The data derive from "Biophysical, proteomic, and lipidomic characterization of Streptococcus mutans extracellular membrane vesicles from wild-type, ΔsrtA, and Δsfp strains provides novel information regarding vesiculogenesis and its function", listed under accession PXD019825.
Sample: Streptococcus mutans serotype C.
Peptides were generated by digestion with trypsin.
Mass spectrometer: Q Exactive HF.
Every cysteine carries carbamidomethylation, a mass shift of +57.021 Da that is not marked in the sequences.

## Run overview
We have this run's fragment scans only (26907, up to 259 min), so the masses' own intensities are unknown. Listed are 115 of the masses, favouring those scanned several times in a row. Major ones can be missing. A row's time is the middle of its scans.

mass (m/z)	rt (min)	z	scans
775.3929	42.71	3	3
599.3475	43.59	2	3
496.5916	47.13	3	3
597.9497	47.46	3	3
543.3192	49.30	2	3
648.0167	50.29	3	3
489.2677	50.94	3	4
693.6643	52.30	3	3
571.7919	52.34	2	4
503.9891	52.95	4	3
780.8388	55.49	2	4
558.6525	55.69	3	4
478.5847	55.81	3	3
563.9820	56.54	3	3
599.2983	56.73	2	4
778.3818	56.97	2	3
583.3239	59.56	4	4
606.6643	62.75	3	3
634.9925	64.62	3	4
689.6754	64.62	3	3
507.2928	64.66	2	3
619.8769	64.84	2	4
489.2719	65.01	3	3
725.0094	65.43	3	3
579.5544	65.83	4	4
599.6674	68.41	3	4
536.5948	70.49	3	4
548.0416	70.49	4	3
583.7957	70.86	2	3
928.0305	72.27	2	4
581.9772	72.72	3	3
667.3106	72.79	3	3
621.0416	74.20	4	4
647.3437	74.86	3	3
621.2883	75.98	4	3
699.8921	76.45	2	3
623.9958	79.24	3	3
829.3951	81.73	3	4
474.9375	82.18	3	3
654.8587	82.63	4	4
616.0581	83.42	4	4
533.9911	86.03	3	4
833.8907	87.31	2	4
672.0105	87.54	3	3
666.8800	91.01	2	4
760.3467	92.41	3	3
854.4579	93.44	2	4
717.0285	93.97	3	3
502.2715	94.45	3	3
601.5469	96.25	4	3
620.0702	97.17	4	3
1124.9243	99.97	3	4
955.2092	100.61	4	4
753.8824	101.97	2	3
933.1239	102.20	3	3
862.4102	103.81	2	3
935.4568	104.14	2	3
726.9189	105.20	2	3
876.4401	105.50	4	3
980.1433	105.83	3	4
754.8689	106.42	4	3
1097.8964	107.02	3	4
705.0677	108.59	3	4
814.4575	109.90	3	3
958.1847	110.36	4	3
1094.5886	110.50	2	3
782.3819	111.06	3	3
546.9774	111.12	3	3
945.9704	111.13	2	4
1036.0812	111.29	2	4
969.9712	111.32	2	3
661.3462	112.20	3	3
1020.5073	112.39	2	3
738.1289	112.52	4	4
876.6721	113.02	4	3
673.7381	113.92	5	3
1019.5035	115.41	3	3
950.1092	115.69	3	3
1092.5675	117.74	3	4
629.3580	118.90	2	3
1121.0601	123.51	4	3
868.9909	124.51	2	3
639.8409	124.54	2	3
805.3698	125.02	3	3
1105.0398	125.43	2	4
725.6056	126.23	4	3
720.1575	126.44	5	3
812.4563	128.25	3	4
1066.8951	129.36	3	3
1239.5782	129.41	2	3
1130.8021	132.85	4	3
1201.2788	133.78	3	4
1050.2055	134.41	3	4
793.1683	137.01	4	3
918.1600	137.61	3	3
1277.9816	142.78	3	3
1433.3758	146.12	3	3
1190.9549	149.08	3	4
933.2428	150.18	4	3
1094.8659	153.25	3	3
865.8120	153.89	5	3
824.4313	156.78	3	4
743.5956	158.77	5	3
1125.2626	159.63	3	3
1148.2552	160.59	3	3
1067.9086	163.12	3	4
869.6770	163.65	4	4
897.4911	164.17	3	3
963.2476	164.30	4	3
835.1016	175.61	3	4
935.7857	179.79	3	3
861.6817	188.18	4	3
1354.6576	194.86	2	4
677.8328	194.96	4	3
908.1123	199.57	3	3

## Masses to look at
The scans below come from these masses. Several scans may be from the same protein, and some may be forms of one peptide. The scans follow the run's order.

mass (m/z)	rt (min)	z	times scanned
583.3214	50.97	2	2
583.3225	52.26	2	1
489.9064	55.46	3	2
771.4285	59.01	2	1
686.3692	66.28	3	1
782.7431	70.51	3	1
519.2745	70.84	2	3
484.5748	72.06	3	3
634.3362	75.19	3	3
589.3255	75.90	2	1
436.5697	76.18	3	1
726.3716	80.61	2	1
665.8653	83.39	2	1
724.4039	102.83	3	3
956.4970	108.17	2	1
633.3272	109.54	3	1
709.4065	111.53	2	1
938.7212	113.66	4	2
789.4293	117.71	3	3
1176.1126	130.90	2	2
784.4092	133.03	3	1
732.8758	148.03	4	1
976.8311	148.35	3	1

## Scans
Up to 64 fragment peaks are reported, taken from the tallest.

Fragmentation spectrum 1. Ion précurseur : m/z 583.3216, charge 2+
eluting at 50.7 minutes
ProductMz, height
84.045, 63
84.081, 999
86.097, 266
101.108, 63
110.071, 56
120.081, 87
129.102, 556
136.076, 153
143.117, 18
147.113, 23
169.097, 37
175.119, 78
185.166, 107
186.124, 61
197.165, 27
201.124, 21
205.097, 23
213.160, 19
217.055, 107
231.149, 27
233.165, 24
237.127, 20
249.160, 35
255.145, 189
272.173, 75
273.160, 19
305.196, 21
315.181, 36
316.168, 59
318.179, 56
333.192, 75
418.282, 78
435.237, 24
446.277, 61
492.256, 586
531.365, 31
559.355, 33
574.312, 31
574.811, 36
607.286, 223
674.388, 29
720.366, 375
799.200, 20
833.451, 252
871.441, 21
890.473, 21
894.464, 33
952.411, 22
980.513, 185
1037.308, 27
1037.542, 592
Peak assignments: 175.119 -> y1 +R, 272.173 -> y2 +P, 435.237 -> y3 +Y, 492.256 -> y4 +G, 607.286 -> y5 +D, 720.366 -> y6 +L, 833.451 -> y7 +L, 980.513 -> y8 +F, 1037.542 -> y9 +G, 186.124 -> b2 +KG, 333.192 -> b3 +F, 446.277 -> b4 +L, 559.355 -> b5 +L, 674.388 -> b6 +D, 894.464 -> b8 +GY, 255.145 -> y2-NH3, 169.097 -> b2-NH3, 315.181 -> b3-H2O, 316.168 -> b3-NH3, 101.108 -> a1, 305.196 -> a3, 418.282 -> a4, 531.365 -> a5, 574.312 -> p-H2O 2+, 574.811 -> p-NH3 2+, 205.097 -> internal-GF, 318.179 -> internal-GFL, 84.081 -> imm. K-NH3, 86.097 -> imm. L/I, 120.081 -> imm. F, 136.076 -> imm. Y
Ranking:
1. KGFLLDGYPR, probability 0.99
From: Adenylate kinase (adk, Q8DS33)

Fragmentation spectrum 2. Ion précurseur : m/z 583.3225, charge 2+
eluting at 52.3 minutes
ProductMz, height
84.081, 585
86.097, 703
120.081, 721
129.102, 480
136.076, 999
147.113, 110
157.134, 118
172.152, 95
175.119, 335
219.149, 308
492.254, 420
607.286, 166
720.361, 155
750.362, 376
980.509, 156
The same precursor as scan 1, but 2 min later. The peaks in common include that scan's y1, y4, y5, y6 and y8.
Peak assignments: 175.119 -> y1 +R, 492.254 -> y4 +GYP, 607.286 -> y5 +D, 720.361 -> y6 +L, 980.509 -> y8 +FL, 84.081 -> imm. K-NH3, 86.097 -> imm. L/I, 120.081 -> imm. F, 136.076 -> imm. Y
Ranking:
1. KGFLLDGYPR, probability 0.99
From: Adenylate kinase (adk, Q8DS33)

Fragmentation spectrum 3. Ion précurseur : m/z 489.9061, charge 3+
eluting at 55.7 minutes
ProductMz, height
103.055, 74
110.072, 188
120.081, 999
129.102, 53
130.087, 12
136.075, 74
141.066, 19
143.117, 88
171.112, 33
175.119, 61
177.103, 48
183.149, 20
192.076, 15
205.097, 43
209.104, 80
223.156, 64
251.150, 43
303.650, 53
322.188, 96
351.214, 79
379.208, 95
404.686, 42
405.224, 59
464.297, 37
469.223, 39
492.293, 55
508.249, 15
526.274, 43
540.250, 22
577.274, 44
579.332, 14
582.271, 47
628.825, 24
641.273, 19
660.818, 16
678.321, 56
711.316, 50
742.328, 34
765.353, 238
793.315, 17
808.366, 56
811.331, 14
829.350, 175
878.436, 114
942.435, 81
Peak assignments: 175.119 -> y1 +R, 322.188 -> y2 +F, 469.223 -> y3 +M(ox), 641.273 -> y5 +GD, 742.328 -> y6 +T, 829.350 -> y7 +S, 942.435 -> y8 +I, 540.250 -> y9 2+ +H, 660.818 -> y12 2+ +GLA, 205.097 -> b2 +FG, 526.274 -> b5 +LAH, 577.274 -> y5-CH4SO, 678.321 -> y6-CH4SO, 765.353 -> y7-CH4SO, 878.436 -> y8-CH4SO, 508.249 -> y9-CH4SO 2+, 628.825 -> y12-CH4SO 2+, 405.224 -> b8-H2O 2+, 177.103 -> a2, 143.117 -> internal-GL-CO, 171.112 -> internal-GL, 209.104 -> internal-AH, 223.156 -> internal-HI-CO, 251.150 -> internal-HI, 379.208 -> internal-GLAH, 110.072 -> imm. H, 120.081 -> imm. F
Ranking:
1. FGLAHISTGDM(ox)FR, probability 0.99
From: Adenylate kinase (adk, Q8DS33)

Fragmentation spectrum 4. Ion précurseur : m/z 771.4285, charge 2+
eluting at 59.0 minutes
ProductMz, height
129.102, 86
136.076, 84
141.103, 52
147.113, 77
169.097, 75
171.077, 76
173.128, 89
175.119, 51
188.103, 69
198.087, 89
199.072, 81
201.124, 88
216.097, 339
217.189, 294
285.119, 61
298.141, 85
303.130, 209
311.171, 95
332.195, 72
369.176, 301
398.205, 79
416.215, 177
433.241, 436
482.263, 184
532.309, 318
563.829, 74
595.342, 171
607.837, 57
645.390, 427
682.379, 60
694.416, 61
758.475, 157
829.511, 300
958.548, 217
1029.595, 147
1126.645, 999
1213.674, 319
Peak assignments: 147.113 -> y1 +K, 332.195 -> y3 +GQ, 433.241 -> y4 +T, 532.309 -> y5 +V, 645.390 -> y6 +L, 758.475 -> y7 +I, 829.511 -> y8 +A, 958.548 -> y9 +E, 1029.595 -> y10 +A, 1126.645 -> y11 +P, 563.829 -> y11 2+, 1213.674 -> y12 +S, 201.124 -> b2 +LS, 416.215 -> b4 +QS, 129.102 -> y1-H2O, 311.171 -> b3-H2O, 398.205 -> b4-H2O, 173.128 -> a2, 141.103 -> internal-PA-CO, 169.097 -> internal-PA, 188.103 -> internal-SQ-CO, 198.087 -> internal-SQ-H2O, 216.097 -> internal-SQ, 285.119 -> internal-SQS-H2O, 298.141 -> internal-PAE, 303.130 -> internal-SQS, 369.176 -> internal-PAEA, 482.263 -> internal-PAEAI, 595.342 -> internal-PAEAIL
Ranking:
1. LSQSPAEAILVTGQK, probability 0.99
From: Aminopeptidase P (pepP, Q8DSE4)

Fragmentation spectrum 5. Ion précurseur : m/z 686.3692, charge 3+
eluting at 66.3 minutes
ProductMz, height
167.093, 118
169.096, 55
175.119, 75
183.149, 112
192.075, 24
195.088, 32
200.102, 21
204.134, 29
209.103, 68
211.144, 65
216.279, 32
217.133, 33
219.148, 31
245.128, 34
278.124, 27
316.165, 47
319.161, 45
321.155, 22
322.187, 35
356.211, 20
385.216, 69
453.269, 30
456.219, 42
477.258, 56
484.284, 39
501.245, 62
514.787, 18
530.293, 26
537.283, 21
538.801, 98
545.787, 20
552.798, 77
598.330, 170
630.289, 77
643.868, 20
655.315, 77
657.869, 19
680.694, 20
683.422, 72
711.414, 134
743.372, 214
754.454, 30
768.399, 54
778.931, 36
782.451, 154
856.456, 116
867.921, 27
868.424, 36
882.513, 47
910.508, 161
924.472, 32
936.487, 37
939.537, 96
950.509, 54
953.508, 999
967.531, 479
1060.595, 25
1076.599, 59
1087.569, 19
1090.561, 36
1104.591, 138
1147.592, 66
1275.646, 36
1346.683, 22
Peak assignments: 175.119 -> y1 +R, 501.245 -> y3 +YY, 630.289 -> y4 +E, 743.372 -> y5 +I, 856.456 -> y6 +I, 953.508 -> y7 +P, 477.258 -> y7 2+, 1090.561 -> y8 +H, 545.787 -> y8 2+, 1147.592 -> y9 +G, 1275.646 -> y10 +Q, 1346.683 -> y11 +A, 385.216 -> b3 +RLD, 484.284 -> b4 +V, 598.330 -> b5 +N, 711.414 -> b6 +I, 356.211 -> b6 2+, 782.451 -> b7 +A, 910.508 -> b8 +Q, 967.531 -> b9 +G, 1104.591 -> b10 +H, 552.798 -> b10 2+, 657.869 -> b12 2+ +PI, 778.931 -> b14 2+ +IE, 321.155 -> y2-NH3, 936.487 -> y7-NH3, 950.509 -> b9-NH3, 1087.569 -> b10-NH3, 683.422 -> a6, 754.454 -> a7, 882.513 -> a8, 939.537 -> a9, 1076.599 -> a10, 680.694 -> p-NH3 3+, 167.093 -> internal-GH-CO, 183.149 -> internal-PI-CO, 195.088 -> internal-GH, 200.102 -> internal-AQ, 211.144 -> internal-PI, 453.269 -> internal-PIIE
Ranking:
1. RLDVNIAQGHPIIEYYR, probability 0.99
From: Adenylate kinase (adk, Q8DS33)

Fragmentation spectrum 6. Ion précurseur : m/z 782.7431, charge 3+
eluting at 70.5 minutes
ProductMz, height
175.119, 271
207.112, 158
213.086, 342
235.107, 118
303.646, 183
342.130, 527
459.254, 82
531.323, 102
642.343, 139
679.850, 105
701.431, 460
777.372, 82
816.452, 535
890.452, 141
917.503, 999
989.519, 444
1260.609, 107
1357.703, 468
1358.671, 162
Peak assignments: 175.119 -> y1 +R, 531.323 -> y4 +VKE, 701.431 -> y6 +GI, 816.452 -> y7 +N(deam), 917.503 -> y8 +T, 459.254 -> y8 2+, 1357.703 -> y12, 235.107 -> b2 +SF, 777.372 -> b7, 890.452 -> b8 +L, 989.519 -> b9 +V, 207.112 -> a2, 213.086 -> internal-PD, 342.130 -> internal-PDE
Ranking:
1. SFIDKGELVPDEVTN(deam)GIVKER, probability 0.90
From: Adenylate kinase (adk, Q8DS33)

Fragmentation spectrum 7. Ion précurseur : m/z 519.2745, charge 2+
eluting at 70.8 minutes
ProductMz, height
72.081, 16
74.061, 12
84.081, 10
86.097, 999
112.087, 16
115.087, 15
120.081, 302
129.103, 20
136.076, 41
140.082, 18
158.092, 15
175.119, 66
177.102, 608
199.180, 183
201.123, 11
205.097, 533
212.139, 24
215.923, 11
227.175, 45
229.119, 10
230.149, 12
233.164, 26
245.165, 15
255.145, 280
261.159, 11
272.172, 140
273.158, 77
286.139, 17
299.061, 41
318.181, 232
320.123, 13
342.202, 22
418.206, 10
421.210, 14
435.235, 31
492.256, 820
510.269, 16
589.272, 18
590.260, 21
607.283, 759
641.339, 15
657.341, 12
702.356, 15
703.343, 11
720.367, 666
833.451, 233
Relative to scan 1, this peptide measures about 128.09 Da lighter. Shared peaks include scan 1's y1, y2, y3, y4, y5, y6 and y7. Shifted by that mass: that scan's b3 to 205.097 (b2 here), b4 to 318.181 (b3 here).
Peak assignments: 175.119 -> y1 +R, 272.172 -> y2 +P, 435.235 -> y3 +Y, 492.256 -> y4 +G, 607.283 -> y5 +D, 720.367 -> y6 +L, 833.451 -> y7 +L, 205.097 -> b2 +GF, 318.181 -> b3 +L, 158.092 -> y1-NH3, 255.145 -> y2-NH3, 418.206 -> y3-NH3, 589.272 -> y5-H2O, 590.260 -> y5-NH3, 702.356 -> y6-H2O, 703.343 -> y6-NH3, 177.102 -> a2, 510.269 -> p-H2O 2+, 199.180 -> internal-LL-CO, 201.123 -> internal-LD-CO, 227.175 -> internal-LL, 229.119 -> internal-LD, 233.164 -> internal-FL-CO, 261.159 -> internal-FL, 286.139 -> internal-LDG, 342.202 -> internal-LLD, 86.097 -> imm. L/I, 112.087 -> imm. R-NH3, 120.081 -> imm. F, 136.076 -> imm. Y
Ranking:
1. GFLLDGYPR, probability 0.99
From: Adenylate kinase (adk, Q8DS33)

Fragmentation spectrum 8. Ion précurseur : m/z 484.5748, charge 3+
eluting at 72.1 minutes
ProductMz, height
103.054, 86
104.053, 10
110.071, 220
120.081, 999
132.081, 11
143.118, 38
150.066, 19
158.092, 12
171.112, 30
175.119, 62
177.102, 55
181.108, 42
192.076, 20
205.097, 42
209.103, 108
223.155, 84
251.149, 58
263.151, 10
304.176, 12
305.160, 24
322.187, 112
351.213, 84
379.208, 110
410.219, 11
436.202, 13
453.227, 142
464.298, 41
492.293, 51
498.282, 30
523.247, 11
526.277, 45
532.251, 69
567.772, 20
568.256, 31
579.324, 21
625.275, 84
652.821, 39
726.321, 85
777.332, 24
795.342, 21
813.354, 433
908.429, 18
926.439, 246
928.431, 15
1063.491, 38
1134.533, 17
Against scan 3, this peptide measures about 15.99 Da lighter. The peaks in common include that scan's b2, b5, y1 and y2. Shifted by that mass: that scan's y3 to 453.227, y5 to 625.275, y6 to 726.321, y7 to 813.354, y8 to 926.439.
Peak assignments: 175.119 -> y1 +R, 322.187 -> y2 +F, 453.227 -> y3 +M, 568.256 -> y4 +D, 625.275 -> y5 +G, 726.321 -> y6 +T, 813.354 -> y7 +S, 926.439 -> y8 +I, 1063.491 -> y9 +H, 532.251 -> y9 2+, 1134.533 -> y10 +A, 567.772 -> y10 2+, 652.821 -> y12 2+ +GL, 205.097 -> b2 +FG, 526.277 -> b5 +LAH, 158.092 -> y1-NH3, 304.176 -> y2-H2O, 305.160 -> y2-NH3, 436.202 -> y3-NH3, 795.342 -> y7-H2O, 908.429 -> y8-H2O, 523.247 -> y9-H2O 2+, 177.102 -> a2, 498.282 -> a5, 143.118 -> internal-GL-CO, 171.112 -> internal-GL, 181.108 -> internal-AH-CO, 209.103 -> internal-AH, 223.155 -> internal-HI-CO, 251.149 -> internal-HI, 379.208 -> internal-GLAH, 104.053 -> imm. M, 110.071 -> imm. H, 120.081 -> imm. F
Ranking:
1. FGLAHISTGDMFR, probability 0.99
From: Adenylate kinase (adk, Q8DS33)

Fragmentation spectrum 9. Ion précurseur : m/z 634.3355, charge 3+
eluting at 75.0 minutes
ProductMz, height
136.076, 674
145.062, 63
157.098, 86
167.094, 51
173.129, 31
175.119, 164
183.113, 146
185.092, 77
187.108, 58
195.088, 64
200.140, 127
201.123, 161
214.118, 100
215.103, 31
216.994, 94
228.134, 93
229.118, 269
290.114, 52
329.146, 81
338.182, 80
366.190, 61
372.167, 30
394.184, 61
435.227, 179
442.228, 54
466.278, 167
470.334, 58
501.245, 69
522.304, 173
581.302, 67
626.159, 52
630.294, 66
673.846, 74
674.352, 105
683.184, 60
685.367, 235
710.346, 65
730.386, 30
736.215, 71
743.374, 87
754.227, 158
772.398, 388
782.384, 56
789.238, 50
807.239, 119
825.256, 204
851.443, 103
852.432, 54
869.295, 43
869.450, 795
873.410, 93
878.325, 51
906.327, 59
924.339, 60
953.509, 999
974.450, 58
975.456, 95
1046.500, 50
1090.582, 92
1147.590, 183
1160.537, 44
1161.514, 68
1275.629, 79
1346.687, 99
Relative to scan 5, the neutral mass is about 156.10 Da lighter. The peaks in common include that scan's y1, y3, y4, y5, y7, y9 and y11. Moved by the same mass: scan 5's b3 to 229.118 (b2 here), b5 to 442.228 (b4 here).
Peak assignments: 175.119 -> y1 +R, 338.182 -> y2 +Y, 501.245 -> y3 +Y, 630.294 -> y4 +E, 743.374 -> y5 +I, 953.509 -> y7 +PI, 1147.590 -> y9 +GH, 1346.687 -> y11 +AQ, 673.846 -> y11 2+, 730.386 -> y12 2+ +I, 229.118 -> b2 +LD, 442.228 -> b4 +VN, 201.123 -> a2, 329.146 -> internal-DVN, 394.184 -> internal-AQGH, 136.076 -> imm. Y, 674.352 -> y11 2+ M+1
Ranking:
1. LDVNIAQGHPIIEYYR, probability 0.99
From: Adenylate kinase (adk, Q8DS33)
Probably mixed in: DGYSFHADYDSLDATYEDYRK, 4+, precursor 633.52. Ions: 466.278 -> y3, 581.302 -> y4, 710.346 -> y5, 873.410 -> y6

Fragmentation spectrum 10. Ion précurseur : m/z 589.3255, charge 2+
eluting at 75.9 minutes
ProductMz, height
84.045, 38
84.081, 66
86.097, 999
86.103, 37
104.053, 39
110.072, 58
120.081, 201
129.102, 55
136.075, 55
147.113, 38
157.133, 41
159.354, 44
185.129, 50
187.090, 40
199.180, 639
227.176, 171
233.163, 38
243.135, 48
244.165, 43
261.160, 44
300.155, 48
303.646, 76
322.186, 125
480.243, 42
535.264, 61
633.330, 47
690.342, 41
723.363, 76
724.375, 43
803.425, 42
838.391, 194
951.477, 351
Peak assignments: 147.113 -> y1 +K, 480.243 -> y4 +DFA, 723.363 -> y7 +AAT, 838.391 -> y8 +D, 951.477 -> y9 +L, 227.176 -> b2 +LI, 129.102 -> y1-H2O, 199.180 -> a2, 300.155 -> internal-LDA, 84.081 -> imm. K-NH3, 86.097 -> imm. L/I, 120.081 -> imm. F
Ranking:
1. LILDAATDFAK, probability 0.99
From: N-acetyltransferase domain-containing protein (SMU_401c, Q8DVR8)

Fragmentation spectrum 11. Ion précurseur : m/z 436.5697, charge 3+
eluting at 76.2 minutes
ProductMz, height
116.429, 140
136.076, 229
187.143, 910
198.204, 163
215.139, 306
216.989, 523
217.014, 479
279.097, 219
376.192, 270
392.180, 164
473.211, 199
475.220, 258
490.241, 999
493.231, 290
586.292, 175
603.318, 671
Peak assignments: 376.192 -> y3 +SNR, 490.241 -> y4 +N, 603.318 -> y5 +L, 215.139 -> b2 +TI, 493.231 -> b4 +YD, 473.211 -> y4-NH3, 586.292 -> y5-NH3, 475.220 -> b4-H2O, 187.143 -> a2, 279.097 -> internal-YD, 392.180 -> internal-IYD, 136.076 -> imm. Y
Ranking:
1. TIYDIVLNSNR, probability 0.99
From: Aminopeptidase P (pepP, Q8DSE4)

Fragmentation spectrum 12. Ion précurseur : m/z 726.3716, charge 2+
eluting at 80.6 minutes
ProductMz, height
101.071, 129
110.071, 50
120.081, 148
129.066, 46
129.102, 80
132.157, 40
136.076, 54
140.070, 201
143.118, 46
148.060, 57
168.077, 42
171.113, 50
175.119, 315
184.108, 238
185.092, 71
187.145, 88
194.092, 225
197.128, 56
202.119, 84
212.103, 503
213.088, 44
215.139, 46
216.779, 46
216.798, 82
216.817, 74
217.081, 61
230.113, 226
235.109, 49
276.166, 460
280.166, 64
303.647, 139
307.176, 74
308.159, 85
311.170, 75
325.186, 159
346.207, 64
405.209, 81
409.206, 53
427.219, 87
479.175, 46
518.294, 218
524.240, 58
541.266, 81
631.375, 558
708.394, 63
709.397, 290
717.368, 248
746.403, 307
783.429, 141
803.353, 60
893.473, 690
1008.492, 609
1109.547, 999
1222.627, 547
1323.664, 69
Peak assignments: 175.119 -> y1 +R, 276.166 -> y2 +T, 405.209 -> y3 +E, 518.294 -> y4 +I, 631.375 -> y5 +I, 746.403 -> y6 +D, 893.473 -> y7 +F, 1008.492 -> y8 +D, 1109.547 -> y9 +T, 1222.627 -> y10 +I, 1323.664 -> y11 +T, 230.113 -> b2 +QT, 212.103 -> b2-H2O, 213.088 -> b2-NH3, 325.186 -> b3-H2O, 427.219 -> b4-NH3, 541.266 -> b5-H2O, 803.353 -> b7-H2O, 101.071 -> a1, 202.119 -> a2, 717.368 -> p-H2O 2+, 187.145 -> internal-TI-CO, 197.128 -> internal-TI-H2O, 215.139 -> internal-TI, 217.081 -> internal-TD, 479.175 -> internal-TDFD, 120.081 -> imm. F
Ranking:
1. QTITDFDIIETR, probability 0.99
From: Aminopeptidase P (pepP, Q8DSE4)

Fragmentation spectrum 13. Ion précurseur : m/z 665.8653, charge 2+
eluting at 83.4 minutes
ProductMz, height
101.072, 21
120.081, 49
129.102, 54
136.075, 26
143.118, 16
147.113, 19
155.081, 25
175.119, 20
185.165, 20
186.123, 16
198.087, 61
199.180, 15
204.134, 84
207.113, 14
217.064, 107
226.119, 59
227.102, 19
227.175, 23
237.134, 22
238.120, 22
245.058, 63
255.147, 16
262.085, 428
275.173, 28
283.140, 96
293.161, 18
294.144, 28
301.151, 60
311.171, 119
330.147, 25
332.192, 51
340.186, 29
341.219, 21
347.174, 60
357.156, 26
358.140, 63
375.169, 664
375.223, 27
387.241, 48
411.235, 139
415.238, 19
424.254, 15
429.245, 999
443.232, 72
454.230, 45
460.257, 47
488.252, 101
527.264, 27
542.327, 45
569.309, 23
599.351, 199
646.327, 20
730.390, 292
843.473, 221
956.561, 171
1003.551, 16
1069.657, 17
Peak assignments: 147.113 -> y1 +K, 204.134 -> y2 +G, 275.173 -> y3 +A, 332.192 -> y4 +G, 429.245 -> y5 +P, 542.327 -> y6 +L, 599.351 -> y7 +G, 730.390 -> y8 +M, 843.473 -> y9 +I, 956.561 -> y10 +L, 262.085 -> b2 +M(ox)N, 375.169 -> b3 +L, 488.252 -> b4 +L, 129.102 -> y1-H2O, 186.123 -> y2-H2O, 198.087 -> b2-CH4SO, 245.058 -> b2-NH3, 311.171 -> b3-CH4SO, 357.156 -> b3-H2O, 358.140 -> b3-NH3, 424.254 -> b4-CH4SO, 347.174 -> a3, 460.257 -> a4, 155.081 -> internal-PG, 199.180 -> internal-LL-CO, 226.119 -> internal-PGA, 227.175 -> internal-LL, 283.140 -> internal-PGAG, 341.219 -> internal-NLL, 415.238 -> internal-LIMG
Ranking:
1. M(ox)NLLIMGLPGAGK, probability 0.99
From: Adenylate kinase (adk, Q8DS33)

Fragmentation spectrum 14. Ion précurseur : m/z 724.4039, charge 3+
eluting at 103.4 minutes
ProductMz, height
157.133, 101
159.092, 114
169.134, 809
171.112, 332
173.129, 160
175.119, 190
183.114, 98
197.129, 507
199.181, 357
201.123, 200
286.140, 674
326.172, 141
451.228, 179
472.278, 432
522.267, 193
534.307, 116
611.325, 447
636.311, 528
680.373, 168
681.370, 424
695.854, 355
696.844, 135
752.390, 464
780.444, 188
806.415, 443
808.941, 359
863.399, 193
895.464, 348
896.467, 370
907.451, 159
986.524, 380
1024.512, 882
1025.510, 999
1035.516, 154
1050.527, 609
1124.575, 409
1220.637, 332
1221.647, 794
Peak assignments: no assignments
Ranking: no peptide assigned

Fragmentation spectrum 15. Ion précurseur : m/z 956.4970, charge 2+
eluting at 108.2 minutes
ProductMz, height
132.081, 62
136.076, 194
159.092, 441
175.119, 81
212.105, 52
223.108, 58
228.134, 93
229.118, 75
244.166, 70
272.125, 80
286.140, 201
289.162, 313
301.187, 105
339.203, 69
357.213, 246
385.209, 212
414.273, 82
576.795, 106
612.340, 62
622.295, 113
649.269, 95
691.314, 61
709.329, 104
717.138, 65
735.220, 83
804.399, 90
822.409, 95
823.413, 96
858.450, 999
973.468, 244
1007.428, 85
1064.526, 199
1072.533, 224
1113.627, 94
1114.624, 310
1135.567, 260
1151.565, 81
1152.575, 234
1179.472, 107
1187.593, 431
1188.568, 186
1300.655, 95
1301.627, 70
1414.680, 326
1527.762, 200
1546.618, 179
Peak assignments: 175.119 -> y1 +R, 858.450 -> y7, 973.468 -> y8 +D, 1072.533 -> y9 +V, 1187.593 -> y10 +D, 1300.655 -> y11 +I, 1414.680 -> y12 +N, 1527.762 -> y13 +I, 229.118 -> b2 +LD, 286.140 -> b3 +G, 385.209 -> b4 +V, 612.340 -> b6 +IN, 823.413 -> b8-NH3, 357.213 -> a4, 228.134 -> internal-IN, 272.125 -> internal-DGV
Ranking:
1. LDGVINIDVDPACLVE(me)R, probability 0.85
2. something unlisted, probability 0.15
From: Adenylate kinase (adk, Q8DS33)

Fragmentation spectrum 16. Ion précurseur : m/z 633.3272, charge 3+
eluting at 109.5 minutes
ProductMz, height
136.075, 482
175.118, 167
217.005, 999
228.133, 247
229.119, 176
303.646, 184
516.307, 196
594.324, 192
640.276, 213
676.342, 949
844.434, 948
Against scan 15, this peptide measures about 14.02 Da lighter. Shared peaks include that scan's b2 and y1. Shifted by that mass: scan 15's y7 to 844.434.
Peak assignments: 175.118 -> y1 +R, 516.307 -> y4 +LVE, 676.342 -> y5 +C, 844.434 -> y7 +PA, 229.119 -> b2 +LD, 594.324 -> b6-H2O, 228.133 -> internal-IN
Ranking:
1. LDGVINIDVDPACLVER, probability 0.90
From: Adenylate kinase (adk, Q8DS33)

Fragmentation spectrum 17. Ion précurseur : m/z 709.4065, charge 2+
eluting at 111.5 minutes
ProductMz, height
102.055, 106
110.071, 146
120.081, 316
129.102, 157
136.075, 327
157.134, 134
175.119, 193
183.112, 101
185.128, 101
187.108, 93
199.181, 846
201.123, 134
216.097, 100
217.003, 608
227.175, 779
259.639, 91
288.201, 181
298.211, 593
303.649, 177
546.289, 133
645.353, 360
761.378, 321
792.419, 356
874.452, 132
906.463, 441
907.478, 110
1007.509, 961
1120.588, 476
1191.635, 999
Peak assignments: 175.119 -> y1 +R, 288.201 -> y2 +L, 546.289 -> y4 +EE, 645.353 -> y5 +V, 792.419 -> y6 +F, 906.463 -> y7 +N, 1007.509 -> y8 +T, 1120.588 -> y9 +L, 1191.635 -> y10 +A, 227.175 -> b2 +LL, 298.211 -> b3 +A, 199.181 -> a2, 157.134 -> internal-LA-CO, 185.128 -> internal-LA, 216.097 -> internal-TN, 102.055 -> imm. E, 120.081 -> imm. F
Ranking:
1. LLALTNFVEELR, probability 0.99
From: Aminopeptidase P (pepP, Q8DSE4)

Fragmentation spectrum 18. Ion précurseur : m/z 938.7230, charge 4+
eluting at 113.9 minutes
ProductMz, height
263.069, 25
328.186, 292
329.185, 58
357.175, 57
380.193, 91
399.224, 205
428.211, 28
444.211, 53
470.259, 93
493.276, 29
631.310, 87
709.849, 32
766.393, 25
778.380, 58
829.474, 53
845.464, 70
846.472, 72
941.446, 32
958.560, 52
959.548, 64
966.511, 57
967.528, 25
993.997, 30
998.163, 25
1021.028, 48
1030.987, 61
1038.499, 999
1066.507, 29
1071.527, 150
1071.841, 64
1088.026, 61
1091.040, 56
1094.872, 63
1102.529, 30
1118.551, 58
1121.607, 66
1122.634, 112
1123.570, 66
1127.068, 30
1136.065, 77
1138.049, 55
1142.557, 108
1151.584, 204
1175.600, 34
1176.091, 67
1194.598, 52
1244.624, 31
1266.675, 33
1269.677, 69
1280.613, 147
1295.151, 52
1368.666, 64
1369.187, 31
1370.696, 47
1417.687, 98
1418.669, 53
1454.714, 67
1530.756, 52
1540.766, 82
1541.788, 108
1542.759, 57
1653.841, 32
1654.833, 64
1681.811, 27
Peak assignments: 631.310 -> y6, 778.380 -> y7 +F, 941.446 -> y8 +Y, 1038.499 -> y9 +P, 1151.584 -> y10 +I, 1280.613 -> y11 +E, 1417.687 -> y12 +H, 1530.756 -> y13 +I, 1175.600 -> y22 2+, 1094.872 -> y31 3+, 1118.551 -> y32 3+ +A, 328.186 -> b3 +DVI, 399.224 -> b4 +A, 470.259 -> b5 +A, 380.193 -> internal-IHE, 493.276 -> internal-IHEI
Ranking:
1. DVIAAAGYGQAFTHGIGHGIGLDIHEIPYFGNVEGR, probability 0.90
From: Aminopeptidase P (pepP, Q8DSE4)

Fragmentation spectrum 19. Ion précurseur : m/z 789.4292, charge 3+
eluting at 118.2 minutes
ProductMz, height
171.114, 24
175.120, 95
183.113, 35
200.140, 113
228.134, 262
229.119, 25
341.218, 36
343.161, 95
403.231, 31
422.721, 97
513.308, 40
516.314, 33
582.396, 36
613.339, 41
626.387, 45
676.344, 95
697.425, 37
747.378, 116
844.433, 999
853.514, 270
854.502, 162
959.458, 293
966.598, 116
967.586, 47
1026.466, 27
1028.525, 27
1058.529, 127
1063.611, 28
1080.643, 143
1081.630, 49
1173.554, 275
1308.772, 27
Against scan 16, this peptide measures about 468.31 Da heavier. The peaks in common include scan 16's y1, y4, y5 and y7. Moved by the same mass: scan 16's b2 to 697.425 (b6 here).
Peak assignments: 175.120 -> y1 +R, 403.231 -> y3 +VE, 516.314 -> y4 +L, 676.344 -> y5 +C, 747.378 -> y6 +A, 844.433 -> y7 +P, 422.721 -> y7 2+, 959.458 -> y8 +D, 1058.529 -> y9 +V, 1173.554 -> y10 +D, 228.134 -> b2 +LN, 341.218 -> b3 +L, 582.396 -> b5 +KL, 697.425 -> b6 +D, 853.514 -> b8 +GV, 966.598 -> b9 +I, 1080.643 -> b10 +N, 1063.611 -> b10-NH3, 200.140 -> a2, 229.119 -> internal-LD, 343.161 -> internal-NID
Ranking:
1. LNLKLDGVINIDVDPACLVER, probability 0.99
From: Adenylate kinase (adk, Q8DS33)

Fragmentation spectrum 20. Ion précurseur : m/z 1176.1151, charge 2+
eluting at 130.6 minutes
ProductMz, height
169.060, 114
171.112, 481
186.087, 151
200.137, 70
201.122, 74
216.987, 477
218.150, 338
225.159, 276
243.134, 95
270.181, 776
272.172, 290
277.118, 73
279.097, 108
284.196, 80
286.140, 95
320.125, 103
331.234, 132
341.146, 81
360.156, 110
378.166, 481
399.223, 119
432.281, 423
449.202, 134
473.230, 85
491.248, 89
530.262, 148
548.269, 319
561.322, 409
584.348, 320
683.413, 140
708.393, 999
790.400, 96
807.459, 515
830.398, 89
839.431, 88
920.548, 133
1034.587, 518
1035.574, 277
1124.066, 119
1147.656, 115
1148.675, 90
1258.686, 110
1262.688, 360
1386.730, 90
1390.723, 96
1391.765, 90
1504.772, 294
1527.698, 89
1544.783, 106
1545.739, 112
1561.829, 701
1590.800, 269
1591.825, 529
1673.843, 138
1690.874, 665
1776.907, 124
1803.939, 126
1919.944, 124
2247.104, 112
Peak assignments: 218.150 -> y2 +AK, 331.234 -> y3 +I, 432.281 -> y4 +T, 561.322 -> y5 +E, 708.393 -> y6 +F, 807.459 -> y7 +V, 920.548 -> y8 +L, 1034.587 -> y9 +N, 1147.656 -> y10 +I, 1262.688 -> y11 +D, 1504.772 -> y13 +NQ, 1561.829 -> y14 +G, 1690.874 -> y15 +E, 1803.939 -> y16 +I, 171.112 -> b2 +GL, 270.181 -> b3 +V, 548.269 -> b5 +YD, 790.400 -> b7 +IE, 1544.783 -> b14, 1919.944 -> b17 +VFE, 200.137 -> y2-H2O, 201.122 -> y2-NH3, 1673.843 -> y15-NH3, 530.262 -> b5-H2O, 243.134 -> internal-IE, 277.118 -> internal-FE, 279.097 -> internal-YD, 378.166 -> internal-VYD, 491.248 -> internal-LVYD
Ranking:
1. GLVYDIEGNQDINLVFETIAK, probability 0.99
From: Adenylate kinase (adk, Q8DS33)

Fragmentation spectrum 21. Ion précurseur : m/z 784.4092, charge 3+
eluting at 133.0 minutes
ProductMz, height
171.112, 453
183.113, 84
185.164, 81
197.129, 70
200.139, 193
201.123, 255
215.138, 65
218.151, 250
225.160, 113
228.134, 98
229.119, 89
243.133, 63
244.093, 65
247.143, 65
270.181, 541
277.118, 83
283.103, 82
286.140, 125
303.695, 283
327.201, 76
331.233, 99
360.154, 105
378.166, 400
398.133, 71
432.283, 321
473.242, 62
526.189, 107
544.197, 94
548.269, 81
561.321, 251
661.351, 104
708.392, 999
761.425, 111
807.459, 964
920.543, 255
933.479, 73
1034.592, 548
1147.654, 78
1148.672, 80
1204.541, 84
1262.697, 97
The same neutral mass as scan 20, at another charge, but 2 min later. The peaks in common include that scan's y4, y5, y6, y7, y8, y9, y10 and y11.
Peak assignments: 218.151 -> y2 +AK, 331.233 -> y3 +I, 432.283 -> y4 +T, 561.321 -> y5 +E, 708.392 -> y6 +F, 807.459 -> y7 +V, 920.543 -> y8 +L, 1034.592 -> y9 +N, 1147.654 -> y10 +I, 1262.697 -> y11 +D, 171.112 -> b2 +GL, 270.181 -> b3 +V, 548.269 -> b5 +YD, 661.351 -> b6 +I, 1204.541 -> b11, 200.139 -> y2-H2O, 201.123 -> y2-NH3, 197.129 -> internal-TI-H2O, 215.138 -> internal-TI, 228.134 -> internal-IN, 229.119 -> internal-DI, 243.133 -> internal-IE, 244.093 -> internal-QD, 247.143 -> internal-VF, 277.118 -> internal-FE, 327.201 -> internal-NLV, 378.166 -> internal-VYD
Ranking:
1. GLVYDIEGNQDINLVFETIAK, probability 0.99
From: Adenylate kinase (adk, Q8DS33)

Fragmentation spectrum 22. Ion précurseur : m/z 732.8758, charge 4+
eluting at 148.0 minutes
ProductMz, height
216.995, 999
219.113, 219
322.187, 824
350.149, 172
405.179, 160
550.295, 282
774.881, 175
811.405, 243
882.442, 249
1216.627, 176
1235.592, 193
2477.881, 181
Peak assignments: 322.187 -> y2 +FR, 550.295 -> y4 +LD, 811.405 -> y6 +NF, 882.442 -> y7 +A, 219.113 -> b2 +AF, 405.179 -> b4 +AD
Ranking:
1. AFADVLDFIKPGQTSELDVANFLDFR, probability 0.60
2. something unlisted, probability 0.40
From: Aminopeptidase P (pepP, Q8DSE4), if the peptide is right

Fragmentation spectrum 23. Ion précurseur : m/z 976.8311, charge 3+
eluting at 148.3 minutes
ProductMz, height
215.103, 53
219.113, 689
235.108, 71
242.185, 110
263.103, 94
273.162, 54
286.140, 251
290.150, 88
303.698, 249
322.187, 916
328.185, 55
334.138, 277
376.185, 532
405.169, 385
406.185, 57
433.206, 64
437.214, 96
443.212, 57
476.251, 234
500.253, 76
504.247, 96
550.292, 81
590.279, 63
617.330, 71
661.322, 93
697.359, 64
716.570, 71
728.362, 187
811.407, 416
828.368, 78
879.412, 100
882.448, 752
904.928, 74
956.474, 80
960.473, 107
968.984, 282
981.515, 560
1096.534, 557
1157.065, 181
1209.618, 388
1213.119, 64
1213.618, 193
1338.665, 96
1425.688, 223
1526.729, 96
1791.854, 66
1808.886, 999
Peak assignments: 322.187 -> y2 +FR, 437.214 -> y3 +D, 550.292 -> y4 +L, 697.359 -> y5 +F, 811.407 -> y6 +N, 882.448 -> y7 +A, 981.515 -> y8 +V, 1096.534 -> y9 +D, 1209.618 -> y10 +L, 1338.665 -> y11 +E, 1425.688 -> y12 +S, 1526.729 -> y13 +T, 1808.886 -> y16 +PGQ, 904.928 -> y16 2+, 968.984 -> y17 2+ +K, 1213.119 -> y21 2+, 219.113 -> b2 +AF, 290.150 -> b3 +A, 405.169 -> b4 +D, 504.247 -> b5 +V, 617.330 -> b6 +L, 879.412 -> b8 +DF, 433.206 -> y7-NH3 2+, 661.322 -> y11-NH3 2+, 1791.854 -> y16-NH3, 960.473 -> y17-NH3 2+, 476.251 -> a5, 215.103 -> internal-DV, 235.108 -> internal-DF-CO, 242.185 -> internal-IK, 263.103 -> internal-DF, 286.140 -> internal-ADV, 328.185 -> internal-DVL, 334.138 -> internal-FAD, 376.185 -> internal-LDF, 443.212 -> internal-DVLD
Ranking:
1. AFADVLDFIKPGQTSELDVANFLDFR, probability 0.99
From: Aminopeptidase P (pepP, Q8DSE4)

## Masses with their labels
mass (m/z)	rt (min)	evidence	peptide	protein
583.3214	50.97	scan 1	KGFLLDGYPR	adk
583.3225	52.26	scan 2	KGFLLDGYPR	adk
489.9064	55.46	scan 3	FGLAHISTGDM(ox)FR	adk
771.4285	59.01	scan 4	LSQSPAEAILVTGQK	pepP
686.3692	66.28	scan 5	RLDVNIAQGHPIIEYYR	adk
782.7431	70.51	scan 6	SFIDKGELVPDEVTN(deam)GIVKER	adk
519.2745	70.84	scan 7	GFLLDGYPR	adk
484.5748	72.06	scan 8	FGLAHISTGDMFR	adk
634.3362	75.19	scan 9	LDVNIAQGHPIIEYYR	adk
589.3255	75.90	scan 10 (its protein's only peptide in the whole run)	LILDAATDFAK	N-acetyltransferase domain-containing protein (Q8DVR8) (rests on one peptide)
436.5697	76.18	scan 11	TIYDIVLNSNR	pepP
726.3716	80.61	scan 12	QTITDFDIIETR	pepP
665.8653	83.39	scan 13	M(ox)NLLIMGLPGAGK	adk
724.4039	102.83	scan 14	unknown	-
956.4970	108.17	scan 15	LDGVINIDVDPACLVE(me)R	adk
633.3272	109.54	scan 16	LDGVINIDVDPACLVER	adk
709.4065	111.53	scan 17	LLALTNFVEELR	pepP
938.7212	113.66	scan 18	DVIAAAGYGQAFTHGIGHGIGLDIHEIPYFGNVEGR	pepP
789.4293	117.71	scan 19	LNLKLDGVINIDVDPACLVER	adk
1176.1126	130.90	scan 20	GLVYDIEGNQDINLVFETIAK	adk
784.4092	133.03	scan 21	GLVYDIEGNQDINLVFETIAK	adk
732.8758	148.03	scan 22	AFADVLDFIKPGQTSELDVANFLDFR (uncertain)	pepP, if the peptide is right
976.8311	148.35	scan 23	AFADVLDFIKPGQTSELDVANFLDFR	pepP

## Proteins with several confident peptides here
- Scans 1, 2, 3, 5, 6, 7, 8, 9, 13, 15, 16, 19, 20 and 21: 10 peptides of Adenylate kinase (adk, Q8DS33). These scans cover residues 1-13, 24-36, 51-71, 80-89, 104-124, 167-183 and 186-206 of its 212 residues.
- Scans 4, 11, 12, 17, 18 and 23: 6 peptides of Aminopeptidase P (pepP, Q8DSE4). These scans cover residues 12-26, 62-73, 114-125, 146-171, 240-250 and 271-306 of its 354 residues. Scan 22 may belong here too.